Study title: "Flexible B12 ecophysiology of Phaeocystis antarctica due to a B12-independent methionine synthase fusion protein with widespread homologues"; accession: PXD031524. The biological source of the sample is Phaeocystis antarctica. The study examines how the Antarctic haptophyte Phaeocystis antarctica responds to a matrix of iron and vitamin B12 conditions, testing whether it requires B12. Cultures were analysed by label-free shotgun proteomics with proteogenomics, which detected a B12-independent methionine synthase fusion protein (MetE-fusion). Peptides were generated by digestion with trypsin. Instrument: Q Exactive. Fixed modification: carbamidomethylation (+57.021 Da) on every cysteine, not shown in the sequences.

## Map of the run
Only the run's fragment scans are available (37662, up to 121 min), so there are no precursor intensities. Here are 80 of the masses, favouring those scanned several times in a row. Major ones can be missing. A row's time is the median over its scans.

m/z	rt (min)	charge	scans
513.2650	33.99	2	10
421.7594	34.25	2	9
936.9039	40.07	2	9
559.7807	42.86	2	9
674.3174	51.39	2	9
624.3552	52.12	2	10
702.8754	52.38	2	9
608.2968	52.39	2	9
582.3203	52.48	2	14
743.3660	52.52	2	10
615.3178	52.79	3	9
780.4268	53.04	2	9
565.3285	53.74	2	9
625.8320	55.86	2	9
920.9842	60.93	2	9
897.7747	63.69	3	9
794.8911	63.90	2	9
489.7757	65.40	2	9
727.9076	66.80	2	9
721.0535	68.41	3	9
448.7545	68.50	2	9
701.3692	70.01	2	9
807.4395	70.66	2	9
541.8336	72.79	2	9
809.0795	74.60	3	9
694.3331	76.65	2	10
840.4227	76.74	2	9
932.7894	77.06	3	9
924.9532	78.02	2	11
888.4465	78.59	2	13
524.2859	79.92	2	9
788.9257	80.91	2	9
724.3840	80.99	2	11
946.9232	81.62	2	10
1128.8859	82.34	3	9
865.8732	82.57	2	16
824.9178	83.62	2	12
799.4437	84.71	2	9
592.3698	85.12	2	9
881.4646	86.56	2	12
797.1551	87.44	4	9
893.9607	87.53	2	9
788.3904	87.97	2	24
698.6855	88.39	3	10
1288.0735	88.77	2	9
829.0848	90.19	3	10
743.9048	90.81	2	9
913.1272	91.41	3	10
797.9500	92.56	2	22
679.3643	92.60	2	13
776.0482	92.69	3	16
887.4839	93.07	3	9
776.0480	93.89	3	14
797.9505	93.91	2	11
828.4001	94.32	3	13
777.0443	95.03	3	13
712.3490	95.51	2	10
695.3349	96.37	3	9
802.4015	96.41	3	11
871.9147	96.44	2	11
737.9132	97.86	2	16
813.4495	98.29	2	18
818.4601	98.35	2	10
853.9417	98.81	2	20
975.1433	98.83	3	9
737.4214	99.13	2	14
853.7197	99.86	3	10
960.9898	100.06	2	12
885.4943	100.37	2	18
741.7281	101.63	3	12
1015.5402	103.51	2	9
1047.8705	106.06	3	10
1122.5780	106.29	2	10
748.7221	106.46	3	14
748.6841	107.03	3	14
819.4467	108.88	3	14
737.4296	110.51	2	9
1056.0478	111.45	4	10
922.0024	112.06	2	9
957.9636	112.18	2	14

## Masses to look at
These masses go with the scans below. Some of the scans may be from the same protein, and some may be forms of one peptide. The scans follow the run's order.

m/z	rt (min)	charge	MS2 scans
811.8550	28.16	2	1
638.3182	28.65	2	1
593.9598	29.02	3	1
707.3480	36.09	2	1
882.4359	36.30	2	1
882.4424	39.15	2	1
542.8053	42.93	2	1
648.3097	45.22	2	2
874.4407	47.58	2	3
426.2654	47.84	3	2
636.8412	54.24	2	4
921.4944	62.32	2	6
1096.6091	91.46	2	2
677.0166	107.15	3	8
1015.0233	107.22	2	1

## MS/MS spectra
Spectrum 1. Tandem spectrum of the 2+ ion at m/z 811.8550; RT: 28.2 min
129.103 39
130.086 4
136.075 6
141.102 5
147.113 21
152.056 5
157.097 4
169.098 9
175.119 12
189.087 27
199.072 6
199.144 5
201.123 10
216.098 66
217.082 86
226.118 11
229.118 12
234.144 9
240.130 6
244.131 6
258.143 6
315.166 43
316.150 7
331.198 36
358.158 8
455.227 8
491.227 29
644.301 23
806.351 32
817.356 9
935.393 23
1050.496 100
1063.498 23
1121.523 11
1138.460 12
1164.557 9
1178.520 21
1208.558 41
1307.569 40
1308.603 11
Peak labels: y1 at 147.113, y2 at 234.144, y3 at 331.198, y4 at 491.227, y6 at 806.351, y7 at 935.393, y8 at 1063.498, y9 at 1178.520, y10 at 1307.569, b2 at 217.082, b3 at 316.150, b7 at 817.356, y1-18 at 129.103, y1-17 at 130.086, b2-18 at 199.072, a2 at 189.087, internal EV-28 at 201.123, internal EV at 229.118, internal DK at 244.131, internal KE at 258.143, internal EVE at 358.158
Possible sequences:
1. SEVEDKEWECPSK: very high

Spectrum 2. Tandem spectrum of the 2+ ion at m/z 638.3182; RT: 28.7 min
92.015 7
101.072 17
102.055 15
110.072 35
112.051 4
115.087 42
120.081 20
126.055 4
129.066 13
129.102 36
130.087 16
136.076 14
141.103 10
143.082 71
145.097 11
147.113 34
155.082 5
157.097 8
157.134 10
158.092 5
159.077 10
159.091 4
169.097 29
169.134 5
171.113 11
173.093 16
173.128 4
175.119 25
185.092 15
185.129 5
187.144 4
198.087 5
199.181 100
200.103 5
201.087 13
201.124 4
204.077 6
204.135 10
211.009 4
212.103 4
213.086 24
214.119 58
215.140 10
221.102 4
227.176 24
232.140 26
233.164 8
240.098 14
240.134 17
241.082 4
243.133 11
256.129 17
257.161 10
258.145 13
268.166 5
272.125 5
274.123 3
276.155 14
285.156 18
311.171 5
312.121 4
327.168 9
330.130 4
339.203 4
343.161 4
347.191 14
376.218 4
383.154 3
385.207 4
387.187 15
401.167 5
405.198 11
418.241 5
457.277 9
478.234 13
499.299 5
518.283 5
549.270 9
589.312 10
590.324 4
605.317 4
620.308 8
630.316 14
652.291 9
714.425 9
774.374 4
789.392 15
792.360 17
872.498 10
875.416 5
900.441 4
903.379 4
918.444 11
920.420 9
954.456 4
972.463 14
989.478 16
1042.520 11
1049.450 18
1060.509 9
Peak labels: y1 at 147.113, y2 at 276.155, y3 at 347.191, y4 at 478.234, y5 at 549.270, y6 at 620.308, y8 at 792.360, y9 at 920.420, y10 at 1049.450, b2 at 227.176, y1-18 at 129.102, y1-17 at 130.087, y2-18 at 258.145, y9-17 at 903.379, a2 at 199.181, internal AAM at 274.123, imm. Q at 101.072, imm. E at 102.055
Possible sequences:
1. LIEQGDAAMAEK: very high

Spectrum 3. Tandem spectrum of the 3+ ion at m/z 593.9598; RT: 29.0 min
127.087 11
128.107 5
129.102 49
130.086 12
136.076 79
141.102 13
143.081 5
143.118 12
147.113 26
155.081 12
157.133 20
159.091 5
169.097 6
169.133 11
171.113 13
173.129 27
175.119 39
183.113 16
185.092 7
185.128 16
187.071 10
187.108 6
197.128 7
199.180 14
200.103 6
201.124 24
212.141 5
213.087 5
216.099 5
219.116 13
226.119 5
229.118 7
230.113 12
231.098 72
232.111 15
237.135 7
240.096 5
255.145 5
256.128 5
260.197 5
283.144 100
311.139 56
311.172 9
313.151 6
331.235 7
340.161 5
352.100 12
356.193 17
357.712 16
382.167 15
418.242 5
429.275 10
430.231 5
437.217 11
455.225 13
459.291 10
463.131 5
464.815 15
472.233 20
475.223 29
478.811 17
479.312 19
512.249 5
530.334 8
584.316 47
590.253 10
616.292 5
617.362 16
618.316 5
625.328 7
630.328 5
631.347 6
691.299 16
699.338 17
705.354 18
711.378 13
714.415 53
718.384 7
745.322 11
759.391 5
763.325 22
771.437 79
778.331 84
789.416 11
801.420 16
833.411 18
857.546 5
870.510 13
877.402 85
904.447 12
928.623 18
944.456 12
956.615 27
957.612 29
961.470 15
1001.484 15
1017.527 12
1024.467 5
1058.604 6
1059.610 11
Peak labels: y1 at 147.113, y2 at 260.197, y3 at 331.235, y5 at 459.291, y6 at 530.334, y7 at 617.362, y8 at 714.415, y8^2+ at 357.712, y9 at 771.437, y10 at 870.510, y11 at 1017.527, b2 at 201.124, b4 at 430.231, b6 at 616.292, b7 at 763.325, y1-18 at 129.102, y1-17 at 130.086, b2-18 at 183.113, b3-18 at 311.172, b7-18 at 745.322, a2 at 173.129, internal AGA at 200.103, internal SAG at 216.099, internal PSA at 256.128, internal GPSA at 313.151, internal GM[+15.9949]M[+15.9949] at 352.100, internal PSAGAA at 455.225
Possible sequences:
1. VTQTEGM[+15.9949]M[+15.9949]VGPSAGAAIK: very high

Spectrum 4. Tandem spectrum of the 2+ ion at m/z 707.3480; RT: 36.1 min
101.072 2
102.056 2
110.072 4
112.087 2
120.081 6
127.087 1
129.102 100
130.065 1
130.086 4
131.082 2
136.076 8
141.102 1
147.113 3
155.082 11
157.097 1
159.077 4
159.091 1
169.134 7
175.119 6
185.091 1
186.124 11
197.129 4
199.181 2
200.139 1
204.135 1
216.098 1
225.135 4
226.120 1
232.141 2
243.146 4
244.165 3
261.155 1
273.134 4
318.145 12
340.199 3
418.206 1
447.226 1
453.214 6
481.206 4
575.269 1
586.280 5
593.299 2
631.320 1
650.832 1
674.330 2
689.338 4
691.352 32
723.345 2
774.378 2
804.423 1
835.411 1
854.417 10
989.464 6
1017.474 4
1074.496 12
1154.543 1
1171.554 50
Peak labels: y1 at 175.119, y2 at 232.141, y6 at 691.352, y7 at 854.417, y8 at 1017.474, y9 at 1074.496, y10 at 1171.554, y10^2+ at 586.280, b3 at 243.146, b4 at 340.199, b7 at 723.345, y6-17 at 674.330, b3-18 at 225.135, b3-17 at 226.120, internal PG-28 at 127.087, internal PG at 155.082, internal PS-28 at 157.097, internal PS at 185.091, internal GK at 186.124, internal PGY at 318.145, internal PGYY at 481.206, imm. Q at 101.072, imm. R-17 at 112.087, imm. F at 120.081, imm. Y at 136.076
Possible sequences:
1. GGKPGYYPSFQGR: very high

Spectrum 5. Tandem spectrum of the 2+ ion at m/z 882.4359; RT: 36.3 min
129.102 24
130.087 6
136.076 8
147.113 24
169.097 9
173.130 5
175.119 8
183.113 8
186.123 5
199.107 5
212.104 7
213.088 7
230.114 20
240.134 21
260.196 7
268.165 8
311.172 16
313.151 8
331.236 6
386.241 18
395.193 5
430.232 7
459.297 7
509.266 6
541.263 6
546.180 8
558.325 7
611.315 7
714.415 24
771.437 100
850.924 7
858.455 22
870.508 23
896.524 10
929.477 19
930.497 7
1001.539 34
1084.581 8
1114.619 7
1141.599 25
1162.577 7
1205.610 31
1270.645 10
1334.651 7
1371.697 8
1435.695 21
Relative to scan 3, this peptide measures about 16.00 Da lighter. The peaks in common include scan 3's b4, y1, y2, y3, y5, y8, y9 and y10. Shifted by that mass: scan 3's y11 to 1001.539.
Peak labels: y1 at 147.113, y2 at 260.196, y3 at 331.236, y5 at 459.297, y8 at 714.415, y9 at 771.437, y10 at 870.508, y11 at 1001.539, y13 at 1205.610, y14 at 1334.651, y15 at 1435.695, b4 at 430.232, y1-18 at 129.102, y1-17 at 130.087, y12-64 at 1084.581, y14-64 at 1270.645, y15-64 at 1371.697, b2-18 at 183.113, b3-18 at 311.172, b5-18 at 541.263, a2 at 173.130, internal TQ-18 at 212.104, internal TQ at 230.114, internal GPSA at 313.151
Possible sequences:
1. VTQTEGM[+15.9949]MVGPSAGAAIK: high
2. VTQTEGMM[+15.9949]VGPSAGAAIK: very low

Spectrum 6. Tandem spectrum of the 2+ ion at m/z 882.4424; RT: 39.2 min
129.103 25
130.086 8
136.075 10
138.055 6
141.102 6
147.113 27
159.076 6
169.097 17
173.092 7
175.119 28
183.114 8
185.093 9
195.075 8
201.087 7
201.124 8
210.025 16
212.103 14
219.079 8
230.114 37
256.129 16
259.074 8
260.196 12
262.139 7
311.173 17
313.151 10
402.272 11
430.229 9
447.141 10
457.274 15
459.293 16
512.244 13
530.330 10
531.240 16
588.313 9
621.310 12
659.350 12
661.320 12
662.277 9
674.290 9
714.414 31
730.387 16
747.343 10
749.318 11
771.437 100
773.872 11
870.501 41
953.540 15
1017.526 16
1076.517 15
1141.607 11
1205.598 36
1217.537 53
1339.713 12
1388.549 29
Same precursor as scan 5, but 3 min later. A modification may sit on another residue here, which would move the fragments between the two sites. Shared peaks include scan 5's b4, y1, y2, y5, y8, y9, y10 and y13.
Peak labels: y1 at 147.113, y2 at 260.196, y4 at 402.272, y5 at 459.293, y6 at 530.330, y8 at 714.414, y9 at 771.437, y10 at 870.501, y11 at 1017.526, y13 at 1205.598, b2 at 201.124, b4 at 430.229, b7 at 747.343, y1-18 at 129.103, y1-17 at 130.086, y11-64 at 953.540, y13-64 at 1141.607, y16-17^2+ at 773.872, b2-18 at 183.114, b3-18 at 311.173, internal SA at 159.076, internal PS at 185.093, internal TQ-18 at 212.103, internal TQ at 230.114, internal PSA at 256.129, internal GPSA at 313.151
Possible sequences:
1. VTQTEGMM[+15.9949]VGPSAGAAIK: high

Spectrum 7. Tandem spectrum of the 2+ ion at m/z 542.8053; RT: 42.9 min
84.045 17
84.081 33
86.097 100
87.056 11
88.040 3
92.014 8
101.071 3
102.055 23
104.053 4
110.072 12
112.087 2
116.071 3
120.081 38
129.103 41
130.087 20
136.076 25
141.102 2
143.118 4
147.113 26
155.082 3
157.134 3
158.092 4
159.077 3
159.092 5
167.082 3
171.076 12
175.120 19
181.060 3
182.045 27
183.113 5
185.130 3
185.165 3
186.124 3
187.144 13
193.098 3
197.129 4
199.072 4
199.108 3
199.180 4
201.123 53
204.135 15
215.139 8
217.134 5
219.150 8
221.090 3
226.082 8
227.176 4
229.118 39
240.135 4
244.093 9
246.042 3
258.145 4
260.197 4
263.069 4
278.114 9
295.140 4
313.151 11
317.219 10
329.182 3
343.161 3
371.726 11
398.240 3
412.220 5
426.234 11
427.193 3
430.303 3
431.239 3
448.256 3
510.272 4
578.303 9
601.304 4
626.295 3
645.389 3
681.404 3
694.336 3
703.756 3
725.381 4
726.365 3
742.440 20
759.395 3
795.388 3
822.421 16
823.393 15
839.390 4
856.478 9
Peak labels: y1 at 147.113, y2 at 204.135, y3 at 317.219, y4 at 430.303, y6 at 645.389, y7 at 742.440, y7^2+ at 371.726, y8 at 856.478, b2 at 229.118, b3 at 343.161, y1-18 at 129.103, y1-17 at 130.087, y2-18 at 186.124, a2 at 201.123, internal NPT-18 at 295.140, internal NPT at 313.151, internal TNI at 329.182, internal NILG at 398.240, internal PTNI at 426.234, internal NPTN at 427.193, imm. E-18 at 84.045, imm. K-17 at 84.081, imm. L/I at 86.097, imm. N at 87.056, imm. E at 102.055
Possible sequences:
1. VENPTNILGK: very high

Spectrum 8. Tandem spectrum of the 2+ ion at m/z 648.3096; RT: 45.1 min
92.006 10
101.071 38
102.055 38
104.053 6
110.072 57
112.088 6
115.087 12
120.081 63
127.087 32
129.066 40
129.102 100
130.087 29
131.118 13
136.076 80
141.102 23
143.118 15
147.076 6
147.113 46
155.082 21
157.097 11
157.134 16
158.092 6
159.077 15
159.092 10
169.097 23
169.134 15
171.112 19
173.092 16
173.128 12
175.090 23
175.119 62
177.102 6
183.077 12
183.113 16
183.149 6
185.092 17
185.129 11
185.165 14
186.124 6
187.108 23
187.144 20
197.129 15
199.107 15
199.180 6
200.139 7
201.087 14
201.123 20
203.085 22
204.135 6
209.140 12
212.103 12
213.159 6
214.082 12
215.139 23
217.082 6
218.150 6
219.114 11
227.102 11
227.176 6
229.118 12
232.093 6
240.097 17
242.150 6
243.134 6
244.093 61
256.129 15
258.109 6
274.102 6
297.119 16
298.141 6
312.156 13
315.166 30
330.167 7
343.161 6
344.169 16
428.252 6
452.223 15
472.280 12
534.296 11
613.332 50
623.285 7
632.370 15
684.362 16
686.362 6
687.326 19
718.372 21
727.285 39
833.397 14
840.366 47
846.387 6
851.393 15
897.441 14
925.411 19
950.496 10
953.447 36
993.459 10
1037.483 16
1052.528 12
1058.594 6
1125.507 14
Peak labels: y1 at 175.119, y3 at 452.223, y5 at 727.285, y6 at 840.366, y7 at 953.447, y8 at 1052.528, b2 at 129.066, b3 at 244.093, b4 at 343.161, y1-17 at 158.092, a2 at 101.071, a4 at 315.166, imm. R-17 at 112.088, imm. Y at 136.076
Possible sequences:
1. AGDVLLCDNYR: very high

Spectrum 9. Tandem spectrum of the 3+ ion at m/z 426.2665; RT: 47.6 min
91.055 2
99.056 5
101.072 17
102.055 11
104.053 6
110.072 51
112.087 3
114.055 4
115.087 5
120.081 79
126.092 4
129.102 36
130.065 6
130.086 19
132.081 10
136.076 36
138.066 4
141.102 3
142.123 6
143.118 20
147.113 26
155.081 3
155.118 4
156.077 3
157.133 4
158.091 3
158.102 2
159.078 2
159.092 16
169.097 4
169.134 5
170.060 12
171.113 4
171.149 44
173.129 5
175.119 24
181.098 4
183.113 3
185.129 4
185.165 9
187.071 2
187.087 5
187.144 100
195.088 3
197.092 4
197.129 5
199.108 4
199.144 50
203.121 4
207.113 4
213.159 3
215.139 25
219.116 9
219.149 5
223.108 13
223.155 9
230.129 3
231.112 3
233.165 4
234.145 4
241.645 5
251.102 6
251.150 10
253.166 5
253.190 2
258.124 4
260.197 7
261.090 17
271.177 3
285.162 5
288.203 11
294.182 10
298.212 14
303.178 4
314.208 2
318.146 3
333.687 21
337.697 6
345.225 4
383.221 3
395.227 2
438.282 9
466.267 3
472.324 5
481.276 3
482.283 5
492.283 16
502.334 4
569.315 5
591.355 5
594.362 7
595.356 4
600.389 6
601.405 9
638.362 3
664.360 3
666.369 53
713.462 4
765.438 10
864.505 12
Peak labels: y1 at 175.119, y2 at 288.203, y3 at 345.225, y4 at 482.283, y4^2+ at 241.645, y5 at 569.315, y5^2+ at 285.162, y6 at 666.369, y6^2+ at 333.687, y7 at 765.438, y7^2+ at 383.221, y8 at 864.505, b2 at 215.139, b3 at 314.208, y1-17 at 158.091, y2-17 at 271.177, b2-18 at 197.129, a2 at 187.144, internal VVV at 298.212, imm. H at 110.072, imm. R-17 at 112.087
Possible sequences:
1. TIVVVVPSHGIR: high

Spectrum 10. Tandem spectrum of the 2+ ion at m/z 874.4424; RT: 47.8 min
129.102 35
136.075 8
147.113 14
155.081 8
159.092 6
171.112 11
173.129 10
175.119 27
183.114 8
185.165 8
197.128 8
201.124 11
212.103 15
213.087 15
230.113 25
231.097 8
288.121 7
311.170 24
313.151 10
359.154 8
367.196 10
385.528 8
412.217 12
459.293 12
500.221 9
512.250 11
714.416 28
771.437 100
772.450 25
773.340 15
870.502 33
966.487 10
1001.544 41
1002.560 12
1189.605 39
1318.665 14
Against scan 5, this peptide measures about 15.99 Da lighter. Shared peaks include that scan's y1, y5, y8, y9, y10 and y11. Moved by the same mass: scan 5's y13 to 1189.605.
Peak labels: y1 at 147.113, y5 at 459.293, y8 at 714.416, y9 at 771.437, y10 at 870.502, y11 at 1001.544, y13 at 1189.605, b2 at 201.124, y1-18 at 129.102, b2-18 at 183.114, b3-18 at 311.170, b4-18 at 412.217, a2 at 173.129, internal GP at 155.081, internal TQ-18 at 212.103, internal TE-18 at 213.087, internal TQ at 230.113, internal TE at 231.097, internal TEG at 288.121, internal GPSA at 313.151, internal QTE at 359.154
Possible sequences:
1. VTQTEGMMVGPSAGAAIK: very high

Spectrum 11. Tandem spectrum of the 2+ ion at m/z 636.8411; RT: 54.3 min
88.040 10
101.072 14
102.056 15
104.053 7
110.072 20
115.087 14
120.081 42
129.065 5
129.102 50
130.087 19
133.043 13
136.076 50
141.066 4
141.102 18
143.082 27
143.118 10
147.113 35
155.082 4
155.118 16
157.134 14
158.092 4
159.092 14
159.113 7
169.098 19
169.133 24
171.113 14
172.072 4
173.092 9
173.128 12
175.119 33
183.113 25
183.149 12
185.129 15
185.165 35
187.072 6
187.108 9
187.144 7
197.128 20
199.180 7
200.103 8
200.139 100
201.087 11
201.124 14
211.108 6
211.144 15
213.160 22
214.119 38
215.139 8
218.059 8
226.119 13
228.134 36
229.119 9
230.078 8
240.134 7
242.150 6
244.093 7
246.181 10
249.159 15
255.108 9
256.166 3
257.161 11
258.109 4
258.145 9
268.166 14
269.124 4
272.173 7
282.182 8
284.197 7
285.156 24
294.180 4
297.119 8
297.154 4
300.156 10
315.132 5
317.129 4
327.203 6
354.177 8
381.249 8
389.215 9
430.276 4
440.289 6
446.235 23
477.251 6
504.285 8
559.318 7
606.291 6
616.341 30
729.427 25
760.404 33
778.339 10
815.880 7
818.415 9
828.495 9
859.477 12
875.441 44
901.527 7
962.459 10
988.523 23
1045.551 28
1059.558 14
Peak labels: y1 at 147.113, y4 at 389.215, y5 at 446.235, y6 at 559.318, y7 at 616.341, y8 at 729.427, y9 at 828.495, y10 at 988.523, y11 at 1045.551, b2 at 228.134, b3 at 285.156, y1-18 at 129.102, y1-17 at 130.087, y2-17 at 258.145, b2-17 at 211.108, a2 at 200.139, a3 at 257.161, internal GGG at 172.072, internal LGI at 284.197, internal GCV at 317.129, imm. Q at 101.072, imm. C(cam) at 133.043
Possible sequences:
1. NIGCVLGIGGGQK: very high

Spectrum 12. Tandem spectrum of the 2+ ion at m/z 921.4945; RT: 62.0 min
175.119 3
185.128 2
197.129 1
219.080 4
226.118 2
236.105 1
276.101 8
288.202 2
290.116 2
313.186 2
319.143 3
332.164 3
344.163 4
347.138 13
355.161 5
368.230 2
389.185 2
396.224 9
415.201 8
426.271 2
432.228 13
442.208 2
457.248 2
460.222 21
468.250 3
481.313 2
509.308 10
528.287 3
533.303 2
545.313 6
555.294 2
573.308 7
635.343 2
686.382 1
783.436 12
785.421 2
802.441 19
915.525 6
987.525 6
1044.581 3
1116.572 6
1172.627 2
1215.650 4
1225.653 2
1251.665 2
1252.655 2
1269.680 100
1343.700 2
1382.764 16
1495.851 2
Peak labels: y1 at 175.119, y2 at 288.202, y10 at 1172.627, y11 at 1269.680, y11^2+ at 635.343, b3 at 226.118, b6 at 573.308, y11-18 at 1251.665, y11-17 at 1252.655, b6-18 at 555.294
Possible sequences:
1. APGIYAPTIEGQEK[+27.9949]ALR: very low
2. APGIYAPT[+27.9949]IEGQEKALR: very low

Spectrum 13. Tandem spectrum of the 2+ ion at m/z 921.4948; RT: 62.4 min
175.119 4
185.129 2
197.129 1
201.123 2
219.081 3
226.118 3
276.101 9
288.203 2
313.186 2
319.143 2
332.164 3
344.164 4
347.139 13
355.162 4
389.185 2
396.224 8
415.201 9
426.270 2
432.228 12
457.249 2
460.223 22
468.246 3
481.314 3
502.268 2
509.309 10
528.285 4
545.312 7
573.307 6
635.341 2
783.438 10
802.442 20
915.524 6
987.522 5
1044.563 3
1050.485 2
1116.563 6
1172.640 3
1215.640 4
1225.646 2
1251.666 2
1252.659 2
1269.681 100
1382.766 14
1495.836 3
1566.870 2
Peak labels: y1 at 175.119, y2 at 288.203, y10 at 1172.640, y11 at 1269.681, y11^2+ at 635.341, b3 at 226.118, b5 at 502.268, b6 at 573.307, y7-18 at 783.438, y8-17^2+ at 457.249, y11-18 at 1251.666, y11-17 at 1252.659, a6 at 545.312, internal AL at 185.129, internal YAP at 332.164
Possible sequences:
1. APGIYAPT[+27.9949]IEGQEKALR: very low
2. APGIYAPTIEGQEK[+27.9949]ALR: very low

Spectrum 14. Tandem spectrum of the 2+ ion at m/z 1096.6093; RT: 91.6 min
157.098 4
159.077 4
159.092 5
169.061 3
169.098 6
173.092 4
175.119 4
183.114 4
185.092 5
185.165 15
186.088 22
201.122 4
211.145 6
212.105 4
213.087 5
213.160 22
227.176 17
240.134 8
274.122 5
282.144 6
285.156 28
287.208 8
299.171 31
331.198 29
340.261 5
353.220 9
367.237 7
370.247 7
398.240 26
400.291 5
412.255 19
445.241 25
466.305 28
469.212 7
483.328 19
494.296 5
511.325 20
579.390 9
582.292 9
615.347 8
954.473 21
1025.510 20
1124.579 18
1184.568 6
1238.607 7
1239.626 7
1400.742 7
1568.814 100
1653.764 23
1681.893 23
Peak labels: y3 at 331.198, y4 at 445.241, y6 at 615.347, y15 at 1568.814, y16 at 1681.893, b2 at 213.160, b4 at 398.240, b5 at 511.325, b5-17 at 494.296, a2 at 185.165, a4 at 370.247, a5 at 483.328, internal VG at 157.098, internal PA at 169.098, internal PS at 185.092, internal GQ at 186.088, internal LP at 211.145, internal NP at 212.105, internal IL at 227.176, internal PAA at 240.134, internal LC at 274.122, internal VGQ at 285.156, internal GQI at 299.171, internal LPAA at 353.220, internal GQIL at 412.255, internal PAANDL at 582.292
Possible sequences:
1. LVGQILPAANDLCIVAVNPSK: high

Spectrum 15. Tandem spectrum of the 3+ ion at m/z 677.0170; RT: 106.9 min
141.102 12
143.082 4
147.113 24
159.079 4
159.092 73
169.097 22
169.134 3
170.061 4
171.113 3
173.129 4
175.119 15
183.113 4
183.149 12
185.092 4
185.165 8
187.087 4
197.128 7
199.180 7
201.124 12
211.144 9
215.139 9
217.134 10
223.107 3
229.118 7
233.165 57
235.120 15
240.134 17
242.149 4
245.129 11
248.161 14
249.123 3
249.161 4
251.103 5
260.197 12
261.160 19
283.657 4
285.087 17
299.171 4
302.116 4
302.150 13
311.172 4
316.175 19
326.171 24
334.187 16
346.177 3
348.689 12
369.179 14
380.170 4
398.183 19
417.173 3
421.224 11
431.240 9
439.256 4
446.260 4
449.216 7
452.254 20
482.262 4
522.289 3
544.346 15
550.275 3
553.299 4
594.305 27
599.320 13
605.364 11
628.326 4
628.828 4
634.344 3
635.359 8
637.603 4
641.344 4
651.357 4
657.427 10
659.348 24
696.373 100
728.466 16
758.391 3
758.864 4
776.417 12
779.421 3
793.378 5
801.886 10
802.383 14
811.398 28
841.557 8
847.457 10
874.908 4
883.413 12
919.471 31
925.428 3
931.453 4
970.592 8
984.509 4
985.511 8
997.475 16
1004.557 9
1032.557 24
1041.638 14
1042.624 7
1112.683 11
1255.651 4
Peak labels: y1 at 147.113, y2 at 248.161, y4 at 452.254, y5 at 599.320, y6 at 696.373, y6^2+ at 348.689, y7 at 811.398, y8 at 997.475, b3 at 398.183, b5 at 594.305, b8 at 919.471, b9 at 1032.557, b3-18 at 380.170, a9 at 1004.557, internal PFG at 302.150, internal PLD at 326.171, internal HPV at 334.187, internal PHPV at 431.240, internal PLDL at 439.256, internal PFGF at 449.216, internal PVPLD at 522.289, imm. W at 159.092
Possible sequences:
1. YPHPVPLDLWDPFGFTK: very high
Likely also present: FLYSMEGVNHAAATSGEIK/3 at m/z 675.67, with y2 at 260.197, b2 at 261.160, y4 at 446.260, y6 at 634.344, y8 at 776.417, y9 at 847.457, y10 at 984.509

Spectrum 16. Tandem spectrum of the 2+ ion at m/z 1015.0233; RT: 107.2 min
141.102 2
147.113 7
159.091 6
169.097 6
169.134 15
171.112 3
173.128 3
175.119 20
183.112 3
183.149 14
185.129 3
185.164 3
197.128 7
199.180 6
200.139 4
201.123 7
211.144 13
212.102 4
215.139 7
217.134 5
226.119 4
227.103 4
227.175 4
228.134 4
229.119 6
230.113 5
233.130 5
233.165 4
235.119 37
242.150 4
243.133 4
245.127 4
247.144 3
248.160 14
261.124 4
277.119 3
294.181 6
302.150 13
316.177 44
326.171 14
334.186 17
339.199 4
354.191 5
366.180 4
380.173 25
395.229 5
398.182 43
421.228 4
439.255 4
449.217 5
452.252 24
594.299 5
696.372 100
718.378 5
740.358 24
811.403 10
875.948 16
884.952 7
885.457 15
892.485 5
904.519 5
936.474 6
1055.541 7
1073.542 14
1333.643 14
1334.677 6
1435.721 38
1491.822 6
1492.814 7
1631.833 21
Same neutral mass as scan 15, at another charge and at about the same time. Recurring here: that scan's b3, b5, y1, y2, y4, y6 and y7.
Peak labels: y1 at 147.113, y2 at 248.160, y3 at 395.229, y4 at 452.252, y6 at 696.372, y7 at 811.403, y12 at 1435.721, y12^2+ at 718.378, y14 at 1631.833, y15^2+ at 884.952, b2 at 261.124, b3 at 398.182, b5 at 594.299, b11 at 1333.643, y15-18^2+ at 875.948, b3-18 at 380.173, a2 at 233.130, internal PV-28 at 169.134, internal PL-28 at 183.149, internal PV at 197.128, internal LD-28 at 201.123, internal PL at 211.144, internal PF-28 at 217.134, internal LD at 229.119, internal PH at 235.119, internal PF at 245.127, internal PVP at 294.181, internal PFG at 302.150, internal PLD at 326.171, internal HPV at 334.186, internal PLDL at 439.255, internal PFGF at 449.217, internal PLDLWD at 740.358, imm. W at 159.091
Possible sequences:
1. YPHPVPLDLWDPFGFTK: high

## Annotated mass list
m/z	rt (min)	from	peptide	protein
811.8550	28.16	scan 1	SEVEDKEWECPSK	SAM domain-containing protein (A0A7S0HZ11)
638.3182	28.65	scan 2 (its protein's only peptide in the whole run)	LIEQGDAAMAEK	Glutamyl/glutaminyl-tRNA synthetase class Ib catalytic domain-containing protein (A0A7S0HP19) (rests on one peptide)
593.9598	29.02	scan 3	VTQTEGM[+15.9949]M[+15.9949]VGPSAGAAIK	Tryptophan synthase beta chain-like PALP domain-containing protein (A0A7S0EPT2)
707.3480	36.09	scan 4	GGKPGYYPSFQGR	Chlorophyll a-b binding protein, chloroplastic (A0A7S0I1Q4)
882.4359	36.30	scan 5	VTQTEGM[+15.9949]MVGPSAGAAIK (site uncertain)	Tryptophan synthase beta chain-like PALP domain-containing protein (A0A7S0EPT2)
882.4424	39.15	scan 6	VTQTEGMM[+15.9949]VGPSAGAAIK	Tryptophan synthase beta chain-like PALP domain-containing protein (A0A7S0EPT2)
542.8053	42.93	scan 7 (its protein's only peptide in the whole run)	VENPTNILGK	rpoA (rests on one peptide)
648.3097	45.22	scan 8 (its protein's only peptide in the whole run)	AGDVLLCDNYR	TauD/TfdA-like domain-containing protein (A0A7S0ER57) (rests on one peptide)
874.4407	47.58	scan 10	VTQTEGMMVGPSAGAAIK	Tryptophan synthase beta chain-like PALP domain-containing protein (A0A7S0EPT2)
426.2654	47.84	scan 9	TIVVVVPSHGIR	Tryptophan synthase beta chain-like PALP domain-containing protein (A0A7S0EPT2)
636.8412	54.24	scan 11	NIGCVLGIGGGQK	Ketosynthase family 3 (KS3) domain-containing protein (A0A7S0E519)
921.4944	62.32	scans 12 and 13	APGIYAPT[+27.9949]IEGQEKALR (only a guess)	Ketosynthase family 3 (KS3) domain-containing protein (A0A7S0E519), if the peptide is right
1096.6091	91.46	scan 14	LVGQILPAANDLCIVAVNPSK	Ketosynthase family 3 (KS3) domain-containing protein (A0A7S0E519)
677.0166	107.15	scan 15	YPHPVPLDLWDPFGFTK	Chlorophyll a-b binding protein, chloroplastic (A0A7S0I1Q4)
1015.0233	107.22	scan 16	YPHPVPLDLWDPFGFTK	Chlorophyll a-b binding protein, chloroplastic (A0A7S0I1Q4)

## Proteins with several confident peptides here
- Scans 3, 5, 6, 9 and 10: 2 peptides of Tryptophan synthase beta chain-like PALP domain-containing protein (PANT1444_LOCUS11588, A0A7S0EPT2). These scans cover residues 324-341 and 356-367 of its 406 residues.
- Scans 4, 15 and 16: 2 peptides of Chlorophyll a-b binding protein, chloroplastic (PANT1444_LOCUS19389, A0A7S0I1Q4). These scans cover residues 198-227 of its 228 residues.
- Scans 11 and 14: 2 peptides of Ketosynthase family 3 (KS3) domain-containing protein (PANT1444_LOCUS3991, A0A7S0E519). These scans cover residues 186-198 and 972-992 of its 1156 residues. Scans 12 and 13 may belong here too.